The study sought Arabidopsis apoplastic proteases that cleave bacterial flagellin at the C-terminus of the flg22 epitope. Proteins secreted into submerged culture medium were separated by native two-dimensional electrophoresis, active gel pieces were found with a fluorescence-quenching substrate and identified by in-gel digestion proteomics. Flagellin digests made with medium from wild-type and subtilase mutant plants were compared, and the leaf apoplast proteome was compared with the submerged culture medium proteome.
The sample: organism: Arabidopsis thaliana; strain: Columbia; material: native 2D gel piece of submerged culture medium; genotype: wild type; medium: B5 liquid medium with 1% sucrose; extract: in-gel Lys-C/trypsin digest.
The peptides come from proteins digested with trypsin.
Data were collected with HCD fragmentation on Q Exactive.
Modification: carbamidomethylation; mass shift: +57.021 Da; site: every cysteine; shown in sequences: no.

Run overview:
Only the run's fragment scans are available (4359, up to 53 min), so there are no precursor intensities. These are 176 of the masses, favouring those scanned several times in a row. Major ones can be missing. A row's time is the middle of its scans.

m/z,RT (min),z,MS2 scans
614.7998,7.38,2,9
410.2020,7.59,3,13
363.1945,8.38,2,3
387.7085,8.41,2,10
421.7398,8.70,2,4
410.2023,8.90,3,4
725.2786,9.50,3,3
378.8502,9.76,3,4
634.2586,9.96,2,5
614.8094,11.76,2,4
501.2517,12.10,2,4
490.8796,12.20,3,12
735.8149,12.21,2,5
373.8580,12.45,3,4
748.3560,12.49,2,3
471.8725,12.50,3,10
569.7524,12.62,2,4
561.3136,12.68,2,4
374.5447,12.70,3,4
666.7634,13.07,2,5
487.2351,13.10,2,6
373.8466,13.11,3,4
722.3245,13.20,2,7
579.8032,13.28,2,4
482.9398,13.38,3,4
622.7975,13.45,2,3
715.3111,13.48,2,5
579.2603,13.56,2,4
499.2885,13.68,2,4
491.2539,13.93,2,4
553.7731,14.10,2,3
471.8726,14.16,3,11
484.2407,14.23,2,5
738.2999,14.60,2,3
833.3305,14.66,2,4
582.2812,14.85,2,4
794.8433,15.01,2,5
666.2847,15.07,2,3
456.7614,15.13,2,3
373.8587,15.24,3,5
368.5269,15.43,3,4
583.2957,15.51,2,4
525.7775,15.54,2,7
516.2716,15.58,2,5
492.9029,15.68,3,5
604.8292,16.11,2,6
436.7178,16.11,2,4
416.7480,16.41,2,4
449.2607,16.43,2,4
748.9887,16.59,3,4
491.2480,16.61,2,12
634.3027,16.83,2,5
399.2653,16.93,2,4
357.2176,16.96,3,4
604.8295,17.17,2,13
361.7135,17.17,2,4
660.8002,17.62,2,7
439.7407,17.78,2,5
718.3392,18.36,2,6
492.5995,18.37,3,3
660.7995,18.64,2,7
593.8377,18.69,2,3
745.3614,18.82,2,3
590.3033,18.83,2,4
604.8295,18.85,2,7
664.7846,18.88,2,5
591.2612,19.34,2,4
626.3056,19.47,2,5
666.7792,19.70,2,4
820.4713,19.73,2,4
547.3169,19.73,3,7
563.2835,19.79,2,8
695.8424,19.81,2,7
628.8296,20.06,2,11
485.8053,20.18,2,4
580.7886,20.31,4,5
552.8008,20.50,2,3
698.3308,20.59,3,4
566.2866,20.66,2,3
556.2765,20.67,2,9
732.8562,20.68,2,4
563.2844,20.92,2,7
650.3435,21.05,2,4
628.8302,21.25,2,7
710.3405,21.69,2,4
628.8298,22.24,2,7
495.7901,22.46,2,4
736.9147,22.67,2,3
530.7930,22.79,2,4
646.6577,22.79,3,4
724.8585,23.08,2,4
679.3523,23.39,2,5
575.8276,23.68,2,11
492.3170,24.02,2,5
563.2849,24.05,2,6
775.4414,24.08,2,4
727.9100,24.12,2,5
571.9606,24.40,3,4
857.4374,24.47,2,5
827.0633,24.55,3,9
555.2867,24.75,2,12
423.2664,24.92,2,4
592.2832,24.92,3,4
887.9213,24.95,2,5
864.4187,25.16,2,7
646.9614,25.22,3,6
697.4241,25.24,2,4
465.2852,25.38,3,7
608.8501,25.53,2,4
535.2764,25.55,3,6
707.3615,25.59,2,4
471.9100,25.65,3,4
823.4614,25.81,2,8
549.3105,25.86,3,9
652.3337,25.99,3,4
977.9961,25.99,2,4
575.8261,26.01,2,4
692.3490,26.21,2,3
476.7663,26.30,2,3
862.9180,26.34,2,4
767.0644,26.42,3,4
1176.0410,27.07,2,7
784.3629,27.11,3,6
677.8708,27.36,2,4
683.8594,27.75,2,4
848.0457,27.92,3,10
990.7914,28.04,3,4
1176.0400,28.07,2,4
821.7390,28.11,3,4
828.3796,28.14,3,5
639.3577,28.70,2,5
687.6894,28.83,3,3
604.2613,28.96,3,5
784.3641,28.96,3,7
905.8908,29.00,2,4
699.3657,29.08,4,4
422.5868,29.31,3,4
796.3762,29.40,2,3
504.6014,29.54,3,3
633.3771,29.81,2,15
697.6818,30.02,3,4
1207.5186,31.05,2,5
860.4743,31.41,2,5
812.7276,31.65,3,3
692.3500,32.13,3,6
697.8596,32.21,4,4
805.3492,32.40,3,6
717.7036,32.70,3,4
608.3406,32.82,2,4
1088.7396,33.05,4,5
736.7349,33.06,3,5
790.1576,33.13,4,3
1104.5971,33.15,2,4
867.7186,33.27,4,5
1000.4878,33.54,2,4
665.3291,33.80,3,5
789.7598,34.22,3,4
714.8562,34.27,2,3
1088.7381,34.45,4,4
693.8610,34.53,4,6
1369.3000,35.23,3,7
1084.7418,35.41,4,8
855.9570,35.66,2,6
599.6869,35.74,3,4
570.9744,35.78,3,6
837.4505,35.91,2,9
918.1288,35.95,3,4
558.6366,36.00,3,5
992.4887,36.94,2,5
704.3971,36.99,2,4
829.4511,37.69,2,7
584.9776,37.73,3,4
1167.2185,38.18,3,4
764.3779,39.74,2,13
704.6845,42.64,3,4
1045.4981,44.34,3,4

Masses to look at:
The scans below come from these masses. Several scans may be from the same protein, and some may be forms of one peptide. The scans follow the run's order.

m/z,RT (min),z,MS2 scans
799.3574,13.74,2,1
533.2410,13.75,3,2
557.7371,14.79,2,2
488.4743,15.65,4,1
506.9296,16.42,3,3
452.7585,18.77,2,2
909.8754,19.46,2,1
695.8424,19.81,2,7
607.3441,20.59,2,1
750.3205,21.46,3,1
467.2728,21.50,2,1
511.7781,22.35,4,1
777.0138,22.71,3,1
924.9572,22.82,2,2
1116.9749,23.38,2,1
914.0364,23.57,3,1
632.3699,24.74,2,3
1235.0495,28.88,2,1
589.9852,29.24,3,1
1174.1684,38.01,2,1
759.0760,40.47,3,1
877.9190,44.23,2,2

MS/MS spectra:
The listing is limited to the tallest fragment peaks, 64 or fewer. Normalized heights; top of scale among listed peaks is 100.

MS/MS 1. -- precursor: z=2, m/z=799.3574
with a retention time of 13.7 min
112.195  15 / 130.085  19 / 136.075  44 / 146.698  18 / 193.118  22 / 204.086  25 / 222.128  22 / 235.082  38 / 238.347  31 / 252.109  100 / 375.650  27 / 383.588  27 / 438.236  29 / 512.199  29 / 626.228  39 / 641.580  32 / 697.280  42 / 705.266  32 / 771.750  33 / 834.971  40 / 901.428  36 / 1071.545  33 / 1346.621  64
Putative peptide: NHCDVAVNSYYQK
Confidence: 90%
Protein: Carbohydrate-binding X8 domain-containing protein (At1g26450, Q9FZD0, Arabidopsis thaliana) (or a close relative)
What each peak is:
| m/z | ion |
|---|---|
| 438.236 | y3 |
| 901.428 | y7 |
| 1071.545 | y9 |
| 1346.621 | y11 |
| 252.109 | b2 |
| 626.228 | b5 |
| 697.280 | b6 |
| 130.085 | y1-17 |
| 235.082 | b2-17 |
| 136.075 | Y immonium |

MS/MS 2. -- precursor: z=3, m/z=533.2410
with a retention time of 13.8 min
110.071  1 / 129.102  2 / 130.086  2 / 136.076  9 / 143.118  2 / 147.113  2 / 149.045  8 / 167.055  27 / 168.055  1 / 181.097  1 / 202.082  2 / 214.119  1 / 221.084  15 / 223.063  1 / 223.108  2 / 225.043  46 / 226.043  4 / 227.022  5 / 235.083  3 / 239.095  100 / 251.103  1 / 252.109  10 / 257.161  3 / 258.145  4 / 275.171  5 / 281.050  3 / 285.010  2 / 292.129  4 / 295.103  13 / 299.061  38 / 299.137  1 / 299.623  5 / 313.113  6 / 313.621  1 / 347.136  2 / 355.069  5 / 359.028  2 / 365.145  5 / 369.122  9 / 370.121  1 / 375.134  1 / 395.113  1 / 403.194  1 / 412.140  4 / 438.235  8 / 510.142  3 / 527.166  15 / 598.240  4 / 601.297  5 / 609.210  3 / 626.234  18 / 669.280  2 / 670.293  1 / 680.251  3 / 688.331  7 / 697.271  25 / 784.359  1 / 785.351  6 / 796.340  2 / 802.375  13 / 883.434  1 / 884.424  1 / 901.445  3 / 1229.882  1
Same neutral mass as scan 1, in a different charge state and at about the same time. Shared peaks include that scan's b2, b5, b6, y3 and y7.
Putative peptide: NHCDVAVNSYYQK
Confidence: 99%
Protein: Carbohydrate-binding X8 domain-containing protein (At1g26450, Q9FZD0, Arabidopsis thaliana) (or a close relative)
What each peak is:
| m/z | ion |
|---|---|
| 147.113 | y1 |
| 275.171 | y2 |
| 438.235 | y3 |
| 601.297 | y4 |
| 688.331 | y5 |
| 802.375 | y6 |
| 901.445 | y7 |
| 252.109 | b2 |
| 412.140 | b3 |
| 527.166 | b4 |
| 626.234 | b5 |
| 313.621 | b5^2+ |
| 697.271 | b6 |
| 796.340 | b7 |
| 129.102 | y1-18 |
| 130.086 | y1-17 |
| 257.161 | y2-18 |
| 258.145 | y2-17 |
| 784.359 | y6-18 |
| 785.351 | y6-17 |
| 883.434 | y7-18 |
| 235.083 | b2-17 |
| 395.113 | b3-17 |
| 510.142 | b4-17 |
| 609.210 | b5-17 |
| 680.251 | b6-17 |
| 598.240 | a5 |
| 669.280 | a6 |
| 347.136 | int(NSY-18) |
| 365.145 | int(NSY) |
| 375.134 | int(CDV) |
| 110.071 | H immonium |
| 136.076 | Y immonium |

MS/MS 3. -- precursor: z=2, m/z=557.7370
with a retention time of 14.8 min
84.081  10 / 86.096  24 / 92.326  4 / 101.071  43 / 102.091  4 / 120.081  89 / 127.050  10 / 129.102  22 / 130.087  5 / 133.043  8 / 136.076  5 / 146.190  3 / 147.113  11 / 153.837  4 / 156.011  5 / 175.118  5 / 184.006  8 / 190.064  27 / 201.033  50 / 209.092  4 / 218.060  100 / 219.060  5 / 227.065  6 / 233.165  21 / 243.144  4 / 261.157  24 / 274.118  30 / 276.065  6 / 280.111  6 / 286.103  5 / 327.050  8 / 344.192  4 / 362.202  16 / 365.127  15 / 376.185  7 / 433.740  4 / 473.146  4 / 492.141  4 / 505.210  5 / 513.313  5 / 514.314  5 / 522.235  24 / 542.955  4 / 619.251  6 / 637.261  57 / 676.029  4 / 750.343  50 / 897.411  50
Putative peptide: GCFIDCTNK
Confidence: 99%
Protein: Late embryogenesis abundant (LEA) protein-like protein (At5g60530, A0A654GCX5, Arabidopsis thaliana)
What each peak is:
| m/z | ion |
|---|---|
| 147.113 | y1 |
| 261.157 | y2 |
| 362.202 | y3 |
| 522.235 | y4 |
| 637.261 | y5 |
| 750.343 | y6 |
| 897.411 | y7 |
| 218.060 | b2 |
| 365.127 | b3 |
| 129.102 | y1-18 |
| 130.087 | y1-17 |
| 243.144 | y2-18 |
| 344.192 | y3-18 |
| 505.210 | y4-17 |
| 619.251 | y5-18 |
| 190.064 | a2 |
| 276.065 | int(DC) |
| 376.185 | int(FID) |
| 84.081 | K-17 immonium |
| 86.096 | L/I immonium |
| 120.081 | F immonium |
| 133.043 | C(cam) immonium |
| 219.060 | b2 isotope |

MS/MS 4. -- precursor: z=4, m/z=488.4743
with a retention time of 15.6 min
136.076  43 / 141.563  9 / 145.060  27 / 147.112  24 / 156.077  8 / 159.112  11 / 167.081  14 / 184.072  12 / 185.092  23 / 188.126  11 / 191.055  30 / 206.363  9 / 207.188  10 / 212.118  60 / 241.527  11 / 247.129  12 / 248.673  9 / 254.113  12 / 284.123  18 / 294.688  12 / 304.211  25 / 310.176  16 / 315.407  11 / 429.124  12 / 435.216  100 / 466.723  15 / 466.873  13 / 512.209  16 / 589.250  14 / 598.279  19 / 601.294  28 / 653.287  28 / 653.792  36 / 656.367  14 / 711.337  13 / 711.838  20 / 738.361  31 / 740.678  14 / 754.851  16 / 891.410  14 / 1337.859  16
Putative peptide: GSGGSPSVQDFGHHAGYYK
Confidence: 90%
Protein: Serine carboxypeptidase-like 48 (SCPL48, Q56WF8, Arabidopsis thaliana)
What each peak is:
| m/z | ion |
|---|---|
| 147.112 | y1 |
| 310.176 | y2 |
| 601.294 | y5 |
| 738.361 | y6 |
| 466.723 | y8^2+ |
| 711.337 | y12^2+ |
| 754.851 | y13^2+ |
| 145.060 | b2 |
| 589.250 | y10-17^2+ |
| 653.287 | y11-17^2+ |
| 184.072 | b3-18 |
| 512.209 | b7-18 |
| 136.076 | Y immonium |
| 653.792 | y11-17^2+ isotope |
| 711.838 | y12^2+ isotope |

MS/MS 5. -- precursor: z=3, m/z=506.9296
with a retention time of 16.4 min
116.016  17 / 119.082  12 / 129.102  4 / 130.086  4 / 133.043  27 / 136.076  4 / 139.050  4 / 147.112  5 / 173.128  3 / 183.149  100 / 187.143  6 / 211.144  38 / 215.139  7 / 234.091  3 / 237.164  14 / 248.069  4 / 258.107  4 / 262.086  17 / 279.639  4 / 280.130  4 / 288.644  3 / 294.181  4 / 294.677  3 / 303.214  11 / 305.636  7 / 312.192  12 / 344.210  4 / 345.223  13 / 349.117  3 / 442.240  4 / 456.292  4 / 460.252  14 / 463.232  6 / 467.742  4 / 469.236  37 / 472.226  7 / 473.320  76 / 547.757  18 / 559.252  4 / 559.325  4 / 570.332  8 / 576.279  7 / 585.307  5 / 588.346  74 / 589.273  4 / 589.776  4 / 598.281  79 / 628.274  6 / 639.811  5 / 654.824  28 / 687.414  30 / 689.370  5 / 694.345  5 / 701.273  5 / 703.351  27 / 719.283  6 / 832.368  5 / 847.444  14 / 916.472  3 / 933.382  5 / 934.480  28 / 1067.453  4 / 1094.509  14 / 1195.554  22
Putative peptide: IPITCSCVDGIRK
Confidence: 99%
Protein: LysM domain-containing GPI-anchored protein 1 (LYM1, Q93ZH0, Arabidopsis thaliana) (or a close relative)
What each peak is:
| m/z | ion |
|---|---|
| 147.112 | y1 |
| 303.214 | y2 |
| 473.320 | y4 |
| 237.164 | y4^2+ |
| 588.346 | y5 |
| 294.677 | y5^2+ |
| 687.414 | y6 |
| 344.210 | y6^2+ |
| 847.444 | y7 |
| 934.480 | y8 |
| 467.742 | y8^2+ |
| 1094.509 | y9 |
| 547.757 | y9^2+ |
| 1195.554 | y10 |
| 598.281 | y10^2+ |
| 654.824 | y11^2+ |
| 703.351 | y12^2+ |
| 469.236 | y12^3+ |
| 211.144 | b2 |
| 585.307 | b5 |
| 832.368 | b7 |
| 129.102 | y1-18 |
| 130.086 | y1-17 |
| 456.292 | y4-17 |
| 570.332 | y5-18 |
| 916.472 | y8-18 |
| 589.273 | y10-18^2+ |
| 694.345 | y12-18^2+ |
| 183.149 | a2 |
| 187.143 | int(IT-28) |
| 215.139 | int(IT) |
| 234.091 | int(TC-28) |
| 248.069 | int(CS) |
| 262.086 | int(TC) |
| 294.181 | int(PIT-18) |
| 312.192 | int(PIT) |
| 349.117 | int(TCS) |
| 442.240 | int(DGIR) |
| 472.226 | int(PITC) |
| 559.252 | int(PITCS) |
| 719.283 | int(PITCSC) |
| 133.043 | C(cam) immonium |
| 589.776 | y10-18^2+ isotope |

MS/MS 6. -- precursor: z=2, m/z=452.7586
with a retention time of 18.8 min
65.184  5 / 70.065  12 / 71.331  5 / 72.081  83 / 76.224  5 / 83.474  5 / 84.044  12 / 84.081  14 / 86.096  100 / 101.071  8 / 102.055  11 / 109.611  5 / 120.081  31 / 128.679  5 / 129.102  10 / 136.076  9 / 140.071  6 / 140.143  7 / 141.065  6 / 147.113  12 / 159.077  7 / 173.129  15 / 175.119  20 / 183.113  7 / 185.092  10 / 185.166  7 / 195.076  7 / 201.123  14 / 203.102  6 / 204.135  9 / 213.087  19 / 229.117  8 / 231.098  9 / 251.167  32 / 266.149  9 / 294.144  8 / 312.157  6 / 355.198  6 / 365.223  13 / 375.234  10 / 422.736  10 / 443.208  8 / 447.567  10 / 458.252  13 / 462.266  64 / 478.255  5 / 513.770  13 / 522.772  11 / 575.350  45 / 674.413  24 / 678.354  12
Putative peptide: ETVLSSLR
Confidence: 99%
Protein: Cysteine-rich repeat secretory protein 4 (CRRSP4, Q9CAC7, Arabidopsis thaliana)
What each peak is:
| m/z | ion |
|---|---|
| 175.119 | y1 |
| 375.234 | y3 |
| 462.266 | y4 |
| 575.350 | y5 |
| 674.413 | y6 |
| 231.098 | b2 |
| 213.087 | b2-18 |
| 312.157 | b3-18 |
| 102.055 | a1 |
| 203.102 | a2 |
| 173.129 | int(TV-28) |
| 183.113 | int(TV-18) |
| 201.123 | int(TV) |
| 72.081 | V immonium |
| 84.044 | E-18 immonium |
| 86.096 | L/I immonium |

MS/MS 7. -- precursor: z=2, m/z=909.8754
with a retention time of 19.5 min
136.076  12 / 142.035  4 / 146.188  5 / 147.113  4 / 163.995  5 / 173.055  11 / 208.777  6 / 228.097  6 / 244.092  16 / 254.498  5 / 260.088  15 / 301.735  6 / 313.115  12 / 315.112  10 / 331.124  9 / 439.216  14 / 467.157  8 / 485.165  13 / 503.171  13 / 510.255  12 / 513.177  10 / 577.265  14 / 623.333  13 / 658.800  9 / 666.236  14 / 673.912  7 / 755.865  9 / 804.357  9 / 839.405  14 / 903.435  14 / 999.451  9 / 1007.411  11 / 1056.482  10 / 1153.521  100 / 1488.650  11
Putative peptide: DGASGDYPGCTDLAYEK
Confidence: 99%
Protein: Glycerophosphodiester phosphodiesterase GDPDL1 (GDPDL1, Q7Y208, Arabidopsis thaliana)
What each peak is:
| m/z | ion |
|---|---|
| 147.113 | y1 |
| 439.216 | y3 |
| 510.255 | y4 |
| 623.333 | y5 |
| 839.405 | y7 |
| 999.451 | y8 |
| 1056.482 | y9 |
| 1153.521 | y10 |
| 577.265 | y10^2+ |
| 658.800 | y11^2+ |
| 1488.650 | y13 |
| 173.055 | b2 |
| 244.092 | b3 |
| 331.124 | b4 |
| 503.171 | b6 |
| 666.236 | b7 |
| 313.115 | b4-18 |
| 485.165 | b6-18 |
| 260.088 | int(SGD) |
| 315.112 | int(PGC) |
| 136.076 | Y immonium |

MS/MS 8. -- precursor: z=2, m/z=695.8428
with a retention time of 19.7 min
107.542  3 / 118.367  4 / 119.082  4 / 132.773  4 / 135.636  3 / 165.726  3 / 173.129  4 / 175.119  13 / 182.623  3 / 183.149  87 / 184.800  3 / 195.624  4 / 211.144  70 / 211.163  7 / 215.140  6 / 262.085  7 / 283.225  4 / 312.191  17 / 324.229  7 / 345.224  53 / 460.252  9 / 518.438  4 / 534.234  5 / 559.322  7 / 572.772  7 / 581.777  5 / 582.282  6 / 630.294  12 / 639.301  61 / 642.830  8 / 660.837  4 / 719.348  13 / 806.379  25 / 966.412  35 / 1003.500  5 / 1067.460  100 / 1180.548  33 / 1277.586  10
Against scan 5, the neutral mass is about 128.10 Da lighter. Recurring here: that scan's b2. Shifted by that mass: that scan's y2 to 175.119 (y1 here), y4 to 345.224 (y3 here), y5 to 460.252 (y4 here), y6 to 559.322 (y5 here), y7 to 719.348 (y6 here).
Putative peptide: IPITCSCVDGIR
Confidence: 99%
Protein: LysM domain-containing GPI-anchored protein 1 (LYM1, Q93ZH0, Arabidopsis thaliana) (or a close relative)
What each peak is:
| m/z | ion |
|---|---|
| 175.119 | y1 |
| 345.224 | y3 |
| 460.252 | y4 |
| 559.322 | y5 |
| 719.348 | y6 |
| 806.379 | y7 |
| 966.412 | y8 |
| 1067.460 | y9 |
| 534.234 | y9^2+ |
| 1180.548 | y10 |
| 1277.586 | y11 |
| 639.301 | y11^2+ |
| 211.144 | b2 |
| 324.229 | b3 |
| 581.777 | y10-18^2+ |
| 630.294 | y11-18^2+ |
| 183.149 | a2 |
| 215.140 | int(IT) |
| 262.085 | int(TC) |
| 312.191 | int(PIT) |
| 582.282 | y10-18^2+ isotope |

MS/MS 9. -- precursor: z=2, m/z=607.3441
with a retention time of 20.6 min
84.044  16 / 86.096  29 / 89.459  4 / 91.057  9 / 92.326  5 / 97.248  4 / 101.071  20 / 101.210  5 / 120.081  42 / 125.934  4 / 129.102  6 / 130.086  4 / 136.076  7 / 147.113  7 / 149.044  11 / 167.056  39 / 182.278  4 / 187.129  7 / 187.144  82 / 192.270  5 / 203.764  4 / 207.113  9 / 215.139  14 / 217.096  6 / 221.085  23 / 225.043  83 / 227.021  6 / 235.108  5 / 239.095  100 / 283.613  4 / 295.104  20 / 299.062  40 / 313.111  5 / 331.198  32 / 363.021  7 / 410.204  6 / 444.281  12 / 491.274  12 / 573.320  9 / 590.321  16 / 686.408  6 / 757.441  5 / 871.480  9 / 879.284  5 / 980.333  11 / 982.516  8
Putative peptide: TIQNALELPSK
Confidence: 99%
Protein: Non-specific lipid-transfer protein 6 (LTP6, Q9LDB4, Arabidopsis thaliana)
What each peak is:
| m/z | ion |
|---|---|
| 147.113 | y1 |
| 331.198 | y3 |
| 444.281 | y4 |
| 573.320 | y5 |
| 686.408 | y6 |
| 757.441 | y7 |
| 871.480 | y8 |
| 215.139 | b2 |
| 129.102 | y1-18 |
| 130.086 | y1-17 |
| 982.516 | y9-17 |
| 491.274 | y9-18^2+ |
| 187.144 | a2 |
| 84.044 | E-18 immonium |
| 86.096 | L/I immonium |
| 101.071 | Q immonium |

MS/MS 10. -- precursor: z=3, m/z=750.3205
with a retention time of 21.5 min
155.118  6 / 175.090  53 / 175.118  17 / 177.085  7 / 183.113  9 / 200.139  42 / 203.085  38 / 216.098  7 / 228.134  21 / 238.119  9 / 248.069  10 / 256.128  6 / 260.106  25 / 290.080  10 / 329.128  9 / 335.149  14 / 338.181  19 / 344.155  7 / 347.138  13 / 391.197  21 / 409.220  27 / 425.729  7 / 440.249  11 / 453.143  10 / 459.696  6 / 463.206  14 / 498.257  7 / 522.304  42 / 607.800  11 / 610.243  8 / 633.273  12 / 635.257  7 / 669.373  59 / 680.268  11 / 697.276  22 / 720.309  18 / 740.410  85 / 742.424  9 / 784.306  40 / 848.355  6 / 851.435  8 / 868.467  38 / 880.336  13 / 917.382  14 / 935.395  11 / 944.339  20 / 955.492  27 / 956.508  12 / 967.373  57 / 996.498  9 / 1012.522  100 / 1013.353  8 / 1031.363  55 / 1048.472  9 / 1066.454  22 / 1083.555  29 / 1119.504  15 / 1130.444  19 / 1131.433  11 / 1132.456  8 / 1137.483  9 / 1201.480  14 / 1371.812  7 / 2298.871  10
Putative peptide: NLYCEPASLAVSCSSM(ox)QCR
Confidence: 99%
Protein: LysM domain-containing GPI-anchored protein 1 (LYM1, Q93ZH0, Arabidopsis thaliana)
What each peak is:
| m/z | ion |
|---|---|
| 175.118 | y1 |
| 335.149 | y2 |
| 463.206 | y3 |
| 610.243 | y4 |
| 697.276 | y5 |
| 784.306 | y6 |
| 944.339 | y7 |
| 1031.363 | y8 |
| 1130.444 | y9 |
| 1201.480 | y10 |
| 228.134 | b2 |
| 391.197 | b3 |
| 680.268 | b5 |
| 848.355 | b7 |
| 935.395 | b8 |
| 1048.472 | b9 |
| 1119.504 | b10 |
| 633.273 | y5-64 |
| 720.309 | y6-64 |
| 880.336 | y7-64 |
| 967.373 | y8-64 |
| 1013.353 | y8-18 |
| 1137.483 | y10-64 |
| 917.382 | b8-18 |
| 200.139 | a2 |
| 238.119 | int(PAS-18) |
| 256.128 | int(PAS) |
| 329.128 | int(VSC-18) |
| 347.138 | int(VSC) |
| 440.249 | int(PASLA) |
| 453.143 | int(YCE) |

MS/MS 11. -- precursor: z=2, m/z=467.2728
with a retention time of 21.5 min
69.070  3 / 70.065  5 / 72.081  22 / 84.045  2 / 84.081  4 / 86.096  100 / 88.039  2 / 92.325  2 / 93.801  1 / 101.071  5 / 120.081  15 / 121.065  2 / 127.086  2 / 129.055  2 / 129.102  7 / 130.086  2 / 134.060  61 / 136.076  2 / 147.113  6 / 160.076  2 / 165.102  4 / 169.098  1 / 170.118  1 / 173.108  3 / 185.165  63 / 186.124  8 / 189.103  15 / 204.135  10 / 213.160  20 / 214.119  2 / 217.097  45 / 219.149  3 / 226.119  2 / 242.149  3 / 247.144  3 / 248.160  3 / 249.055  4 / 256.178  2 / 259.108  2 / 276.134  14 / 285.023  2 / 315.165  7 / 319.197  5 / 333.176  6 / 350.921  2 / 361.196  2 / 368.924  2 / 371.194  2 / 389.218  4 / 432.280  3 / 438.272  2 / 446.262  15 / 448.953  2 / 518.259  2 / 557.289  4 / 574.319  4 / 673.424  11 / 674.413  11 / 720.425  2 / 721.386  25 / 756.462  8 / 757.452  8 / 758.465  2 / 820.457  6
Putative peptide: IVFQLEGK
Confidence: 99%
Protein: hypothetical protein (AXX17_At5g14140, A0A178ULF7, Arabidopsis thaliana)
What each peak is:
| m/z | ion |
|---|---|
| 147.113 | y1 |
| 204.135 | y2 |
| 333.176 | y3 |
| 446.262 | y4 |
| 574.319 | y5 |
| 721.386 | y6 |
| 361.196 | y6^2+ |
| 820.457 | y7 |
| 213.160 | b2 |
| 129.102 | y1-18 |
| 130.086 | y1-17 |
| 186.124 | y2-18 |
| 315.165 | y3-18 |
| 557.289 | y5-17 |
| 185.165 | a2 |
| 219.149 | int(VF-28) |
| 242.149 | int(QL) |
| 247.144 | int(VF) |
| 276.134 | int(FQ) |
| 371.194 | int(QLE) |
| 389.218 | int(FQL) |
| 518.259 | int(FQLE) |
| 72.081 | V immonium |
| 84.045 | E-18 immonium |
| 84.081 | K-17 immonium |
| 86.096 | L/I immonium |
| 101.071 | Q immonium |
| 120.081 | F immonium |

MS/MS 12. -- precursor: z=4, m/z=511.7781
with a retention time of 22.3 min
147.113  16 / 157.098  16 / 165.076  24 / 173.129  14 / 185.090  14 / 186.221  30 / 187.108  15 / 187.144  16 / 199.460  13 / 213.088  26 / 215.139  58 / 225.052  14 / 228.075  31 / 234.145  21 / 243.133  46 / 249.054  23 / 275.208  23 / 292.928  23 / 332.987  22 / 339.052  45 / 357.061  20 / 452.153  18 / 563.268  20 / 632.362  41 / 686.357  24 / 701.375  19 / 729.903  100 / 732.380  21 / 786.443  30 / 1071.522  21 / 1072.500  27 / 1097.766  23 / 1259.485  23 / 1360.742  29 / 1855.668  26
Putative peptide: IEETIGNIRDSAIEDIKK
Confidence: 90%
Protein: Glycerophosphodiester phosphodiesterase GDPDL1 (GDPDL1, Q7Y208, Arabidopsis thaliana)
What each peak is:
| m/z | ion |
|---|---|
| 147.113 | y1 |
| 275.208 | y2 |
| 632.362 | y5 |
| 729.903 | y13^2+ |
| 786.443 | y14^2+ |
| 243.133 | b2 |
| 215.139 | a2 |

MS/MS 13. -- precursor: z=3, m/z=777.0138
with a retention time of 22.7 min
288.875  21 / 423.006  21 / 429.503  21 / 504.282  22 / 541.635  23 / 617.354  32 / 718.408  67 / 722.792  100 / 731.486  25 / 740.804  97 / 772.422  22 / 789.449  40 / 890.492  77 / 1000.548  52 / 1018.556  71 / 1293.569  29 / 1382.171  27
Putative peptide: GDISETSCSDCVQTATLEISR
Confidence: 90%
Protein: Cysteine-rich repeat secretory protein 4 (CRRSP4, Q9CAC7, Arabidopsis thaliana)
What each peak is:
| m/z | ion |
|---|---|
| 504.282 | y4 |
| 617.354 | y5 |
| 718.408 | y6 |
| 789.449 | y7 |
| 890.492 | y8 |
| 1018.556 | y9 |
| 772.422 | y7-17 |
| 1000.548 | y9-18 |

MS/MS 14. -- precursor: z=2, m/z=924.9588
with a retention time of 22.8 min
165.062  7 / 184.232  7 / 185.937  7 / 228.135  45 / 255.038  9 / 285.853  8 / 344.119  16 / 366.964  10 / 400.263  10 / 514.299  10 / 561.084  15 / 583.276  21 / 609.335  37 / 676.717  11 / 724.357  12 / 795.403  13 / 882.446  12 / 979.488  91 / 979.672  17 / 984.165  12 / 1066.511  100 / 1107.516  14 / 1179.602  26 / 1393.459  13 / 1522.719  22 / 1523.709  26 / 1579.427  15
Putative peptide: LNVGGNDISPSADTGLYR
Confidence: 99%
Protein: Receptor-like protein kinase FERONIA (FER, Q9SCZ4, Arabidopsis thaliana)
What each peak is:
| m/z | ion |
|---|---|
| 609.335 | y5 |
| 724.357 | y6 |
| 795.403 | y7 |
| 882.446 | y8 |
| 979.488 | y9 |
| 1066.511 | y10 |
| 1179.602 | y11 |
| 1522.719 | y15 |
| 228.135 | b2 |
| 344.119 | int(GGND) |

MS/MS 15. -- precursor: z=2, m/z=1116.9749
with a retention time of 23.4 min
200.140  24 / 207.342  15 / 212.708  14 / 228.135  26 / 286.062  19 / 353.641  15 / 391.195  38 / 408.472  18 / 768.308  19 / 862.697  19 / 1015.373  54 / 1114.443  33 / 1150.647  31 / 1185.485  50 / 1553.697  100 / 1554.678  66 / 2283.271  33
Compared with scan 10, the neutral mass is about 16.00 Da lighter. Shared peaks include that scan's b2 and b3. Moved by the same mass: scan 10's y6 to 768.308, y8 to 1015.373, y9 to 1114.443, y10 to 1185.485.
Putative peptide: NLYCEPASLAVSCSSMQCR
Confidence: 90%
Protein: LysM domain-containing GPI-anchored protein 1 (LYM1, Q93ZH0, Arabidopsis thaliana)
What each peak is:
| m/z | ion |
|---|---|
| 768.308 | y6 |
| 1015.373 | y8 |
| 1114.443 | y9 |
| 1185.485 | y10 |
| 1553.697 | y14 |
| 228.135 | b2 |
| 391.195 | b3 |
| 200.140 | a2 |

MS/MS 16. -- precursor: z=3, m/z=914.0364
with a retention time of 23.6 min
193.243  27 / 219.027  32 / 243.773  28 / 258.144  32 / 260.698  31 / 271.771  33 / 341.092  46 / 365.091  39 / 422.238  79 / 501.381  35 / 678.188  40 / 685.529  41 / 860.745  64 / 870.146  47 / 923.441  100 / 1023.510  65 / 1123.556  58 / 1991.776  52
Putative peptide: ECSADGGEGDACASSYTVCNNIFQK
Confidence: 60%
Protein: Serine carboxypeptidase-like 48 (SCPL48, Q56WF8, Arabidopsis thaliana), if the peptide is right
What each peak is:
| m/z | ion |
|---|---|
| 422.238 | y3 |
| 923.441 | y7 |
| 1123.556 | y9 |
| 258.144 | y2-17 |

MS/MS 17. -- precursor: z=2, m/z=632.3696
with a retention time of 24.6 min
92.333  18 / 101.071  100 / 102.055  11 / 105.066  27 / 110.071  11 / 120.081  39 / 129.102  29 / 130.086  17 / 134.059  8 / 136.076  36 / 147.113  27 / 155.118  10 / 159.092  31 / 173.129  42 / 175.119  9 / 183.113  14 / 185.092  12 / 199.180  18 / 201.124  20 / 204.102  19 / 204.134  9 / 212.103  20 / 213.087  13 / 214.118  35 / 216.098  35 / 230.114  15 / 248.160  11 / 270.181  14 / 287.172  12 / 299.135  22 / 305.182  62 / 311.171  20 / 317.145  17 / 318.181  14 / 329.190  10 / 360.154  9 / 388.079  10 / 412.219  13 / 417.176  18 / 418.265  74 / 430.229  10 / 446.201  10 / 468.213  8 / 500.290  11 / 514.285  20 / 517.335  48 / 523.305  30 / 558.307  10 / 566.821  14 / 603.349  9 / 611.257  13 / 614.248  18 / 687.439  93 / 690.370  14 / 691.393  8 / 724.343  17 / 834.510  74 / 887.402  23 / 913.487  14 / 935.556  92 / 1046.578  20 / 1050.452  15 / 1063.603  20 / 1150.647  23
Putative peptide: ISQTFGLVIGTK
Confidence: 99%
Protein: Jacalin-related lectin 8 (JAL8, F4IB94, Arabidopsis thaliana)
What each peak is:
| m/z | ion |
|---|---|
| 147.113 | y1 |
| 248.160 | y2 |
| 305.182 | y3 |
| 418.265 | y4 |
| 517.335 | y5 |
| 687.439 | y7 |
| 834.510 | y8 |
| 935.556 | y9 |
| 1150.647 | y11 |
| 201.124 | b2 |
| 430.229 | b4 |
| 129.102 | y1-18 |
| 130.086 | y1-17 |
| 287.172 | y3-18 |
| 523.305 | y10-18^2+ |
| 566.821 | y11-18^2+ |
| 183.113 | b2-18 |
| 311.171 | b3-18 |
| 412.219 | b4-18 |
| 173.129 | a2 |
| 212.103 | int(QT-18) |
| 216.098 | int(SQ) |
| 230.114 | int(QT) |
| 270.181 | int(GLV) |
| 299.135 | int(SQT-18) |
| 317.145 | int(SQT) |
| 318.181 | int(FGL) |
| 101.071 | Q immonium |
| 120.081 | F immonium |

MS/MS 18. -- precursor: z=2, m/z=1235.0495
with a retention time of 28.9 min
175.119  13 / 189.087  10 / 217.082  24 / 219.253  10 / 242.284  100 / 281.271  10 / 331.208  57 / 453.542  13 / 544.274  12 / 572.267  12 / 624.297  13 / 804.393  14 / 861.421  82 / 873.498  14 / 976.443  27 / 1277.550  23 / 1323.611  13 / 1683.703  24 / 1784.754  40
Putative peptide: SELQGGITGGEYWDDGPNFDGVR
Confidence: 90%
Protein: Jacalin-related lectin 8 (JAL8, F4IB94, Arabidopsis thaliana)
What each peak is:
| m/z | ion |
|---|---|
| 175.119 | y1 |
| 331.208 | y3 |
| 804.393 | y7 |
| 861.421 | y8 |
| 976.443 | y9 |
| 1277.550 | y11 |
| 1683.703 | y15 |
| 1784.754 | y16 |
| 217.082 | b2 |
| 572.267 | b6 |
| 189.087 | a2 |
| 544.274 | a6 |

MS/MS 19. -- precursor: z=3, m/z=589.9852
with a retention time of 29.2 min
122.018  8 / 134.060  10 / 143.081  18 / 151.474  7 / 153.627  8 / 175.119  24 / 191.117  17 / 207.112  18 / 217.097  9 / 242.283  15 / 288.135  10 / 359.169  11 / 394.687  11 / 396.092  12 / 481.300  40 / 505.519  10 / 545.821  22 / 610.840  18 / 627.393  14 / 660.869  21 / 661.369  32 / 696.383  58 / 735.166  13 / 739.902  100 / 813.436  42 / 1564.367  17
Putative peptide: AAFSATEEGFLTLVRR
Confidence: 90%
Protein: Probable protein phosphatase 2C 68 (PP2C68, Q84JD5, Arabidopsis thaliana)
What each peak is:
| m/z | ion |
|---|---|
| 175.119 | y1 |
| 481.300 | y8^2+ |
| 545.821 | y9^2+ |
| 660.869 | y11^2+ |
| 696.383 | y12^2+ |
| 739.902 | y13^2+ |
| 813.436 | y14^2+ |
| 143.081 | b2 |
| 627.393 | y5-17 |
| 359.169 | b4-18 |
| 661.369 | y11^2+ isotope |

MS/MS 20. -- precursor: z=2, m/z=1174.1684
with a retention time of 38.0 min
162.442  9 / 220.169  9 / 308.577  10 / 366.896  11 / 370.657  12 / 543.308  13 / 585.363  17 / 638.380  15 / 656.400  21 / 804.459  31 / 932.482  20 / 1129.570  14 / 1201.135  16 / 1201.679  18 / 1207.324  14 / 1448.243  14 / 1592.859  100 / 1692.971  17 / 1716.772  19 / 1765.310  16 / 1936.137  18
Putative peptide: VAASTLLVPSGSTFLVGPVSFLGK
Confidence: 60%
Protein: hypothetical protein (AXX17_At5g14140, A0A178ULF7, Arabidopsis thaliana), if the peptide is right
What each peak is:
| m/z | ion |
|---|---|
| 804.459 | y8 |
| 1592.859 | y16 |
| 543.308 | b6 |
| 656.400 | b7 |
| 638.380 | b7-18 |

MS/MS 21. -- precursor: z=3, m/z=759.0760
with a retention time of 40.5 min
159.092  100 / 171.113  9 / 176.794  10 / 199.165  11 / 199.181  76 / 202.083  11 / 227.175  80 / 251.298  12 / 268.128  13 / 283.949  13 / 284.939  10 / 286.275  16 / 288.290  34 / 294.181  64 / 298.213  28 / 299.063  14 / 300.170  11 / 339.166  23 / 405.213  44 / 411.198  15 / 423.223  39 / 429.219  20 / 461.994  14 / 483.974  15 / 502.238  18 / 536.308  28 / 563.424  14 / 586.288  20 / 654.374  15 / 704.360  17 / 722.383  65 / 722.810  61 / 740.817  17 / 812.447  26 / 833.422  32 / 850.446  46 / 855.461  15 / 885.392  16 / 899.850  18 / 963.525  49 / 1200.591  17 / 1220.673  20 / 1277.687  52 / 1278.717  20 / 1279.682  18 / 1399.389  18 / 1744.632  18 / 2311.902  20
Putative peptide: IIAPTSASAWGSGLLQWIEFK
Confidence: 99%
Protein: hypothetical protein (AXX17_At5g14140, A0A178ULF7, Arabidopsis thaliana)
What each peak is:
| m/z | ion |
|---|---|
| 294.181 | y2 |
| 423.223 | y3 |
| 536.308 | y4 |
| 722.383 | y5 |
| 850.446 | y6 |
| 963.525 | y7 |
| 1220.673 | y10 |
| 1277.687 | y11 |
| 227.175 | b2 |
| 298.213 | b3 |
| 654.374 | b7 |
| 812.447 | b9 |
| 405.213 | y3-18 |
| 833.422 | y6-17 |
| 199.181 | a2 |
| 171.113 | int(GL) |
| 202.083 | int(GSG) |
| 300.170 | int(WI) |
| 159.092 | W immonium |

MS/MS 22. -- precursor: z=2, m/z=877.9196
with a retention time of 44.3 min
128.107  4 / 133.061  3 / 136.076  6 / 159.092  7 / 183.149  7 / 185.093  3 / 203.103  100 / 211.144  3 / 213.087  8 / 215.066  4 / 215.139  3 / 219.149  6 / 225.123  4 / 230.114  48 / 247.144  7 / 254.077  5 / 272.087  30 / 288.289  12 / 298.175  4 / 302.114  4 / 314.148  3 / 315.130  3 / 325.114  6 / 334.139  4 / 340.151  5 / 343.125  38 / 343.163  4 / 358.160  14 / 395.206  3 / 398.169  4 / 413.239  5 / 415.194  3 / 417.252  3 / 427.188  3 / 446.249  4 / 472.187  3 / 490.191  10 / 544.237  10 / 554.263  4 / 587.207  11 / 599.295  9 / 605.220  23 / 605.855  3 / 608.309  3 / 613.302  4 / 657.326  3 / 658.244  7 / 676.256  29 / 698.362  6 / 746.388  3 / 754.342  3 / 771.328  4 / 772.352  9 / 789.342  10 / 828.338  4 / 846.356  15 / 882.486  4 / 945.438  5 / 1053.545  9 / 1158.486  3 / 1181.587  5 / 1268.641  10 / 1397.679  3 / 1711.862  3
Putative peptide: no reliable match

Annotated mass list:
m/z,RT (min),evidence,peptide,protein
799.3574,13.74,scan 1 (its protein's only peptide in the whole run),NHCDVAVNSYYQK,At1g26450 (or a close relative) (rests on one peptide)
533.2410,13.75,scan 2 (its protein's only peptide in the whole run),NHCDVAVNSYYQK,At1g26450 (or a close relative) (rests on one peptide)
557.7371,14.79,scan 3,GCFIDCTNK,Late embryogenesis abundant (LEA) protein-like protein (A0A654GCX5)
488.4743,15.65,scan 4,GSGGSPSVQDFGHHAGYYK,SCPL48
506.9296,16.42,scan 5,IPITCSCVDGIRK,LYM1 (or a close relative)
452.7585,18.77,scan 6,ETVLSSLR,CRRSP4
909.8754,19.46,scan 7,DGASGDYPGCTDLAYEK,GDPDL1
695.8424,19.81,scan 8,IPITCSCVDGIR,LYM1 (or a close relative)
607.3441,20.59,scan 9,TIQNALELPSK,LTP6
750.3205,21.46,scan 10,NLYCEPASLAVSCSSM(ox)QCR,LYM1
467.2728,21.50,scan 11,IVFQLEGK,hypothetical protein (A0A178ULF7)
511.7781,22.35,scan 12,IEETIGNIRDSAIEDIKK,GDPDL1
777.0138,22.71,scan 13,GDISETSCSDCVQTATLEISR,CRRSP4
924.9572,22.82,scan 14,LNVGGNDISPSADTGLYR,FER
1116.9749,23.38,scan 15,NLYCEPASLAVSCSSMQCR,LYM1
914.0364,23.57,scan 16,ECSADGGEGDACASSYTVCNNIFQK (uncertain),"SCPL48, if the peptide is right"
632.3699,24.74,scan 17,ISQTFGLVIGTK,JAL8
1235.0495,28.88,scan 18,SELQGGITGGEYWDDGPNFDGVR,JAL8
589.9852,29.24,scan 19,AAFSATEEGFLTLVRR,PP2C68
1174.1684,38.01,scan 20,VAASTLLVPSGSTFLVGPVSFLGK (uncertain),"hypothetical protein (A0A178ULF7), if the peptide is right"
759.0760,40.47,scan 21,IIAPTSASAWGSGLLQWIEFK,hypothetical protein (A0A178ULF7)
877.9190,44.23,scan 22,unlabelled,-

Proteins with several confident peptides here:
- Scans 5, 8, 10 and 15: 3 peptides of LysM domain-containing GPI-anchored protein 1 (LYM1, Q93ZH0, Arabidopsis thaliana). These scans cover residues 94-106 and 262-280 of its 416 residues. 2 of the peptides could also come from a close relative.
- Scans 6 and 13: 2 peptides of Cysteine-rich repeat secretory protein 4 (CRRSP4, Q9CAC7, Arabidopsis thaliana). These scans cover residues 58-65 and 93-113 of its 305 residues.
- Scans 7 and 12: 2 peptides of Glycerophosphodiester phosphodiesterase GDPDL1 (GDPDL1, Q7Y208, Arabidopsis thaliana). These scans cover residues 372-388 and 566-583 of its 763 residues.
- Scans 11 and 21: 2 peptides of hypothetical protein (AXX17_At5g14140, A0A178ULF7, Arabidopsis thaliana). These scans cover residues 109-137 of its 435 residues. Scan 20 may belong here too.
- Scans 17 and 18: 2 peptides of Jacalin-related lectin 8 (JAL8, F4IB94, Arabidopsis thaliana). These scans cover residues 168-190 and 268-279 of its 313 residues.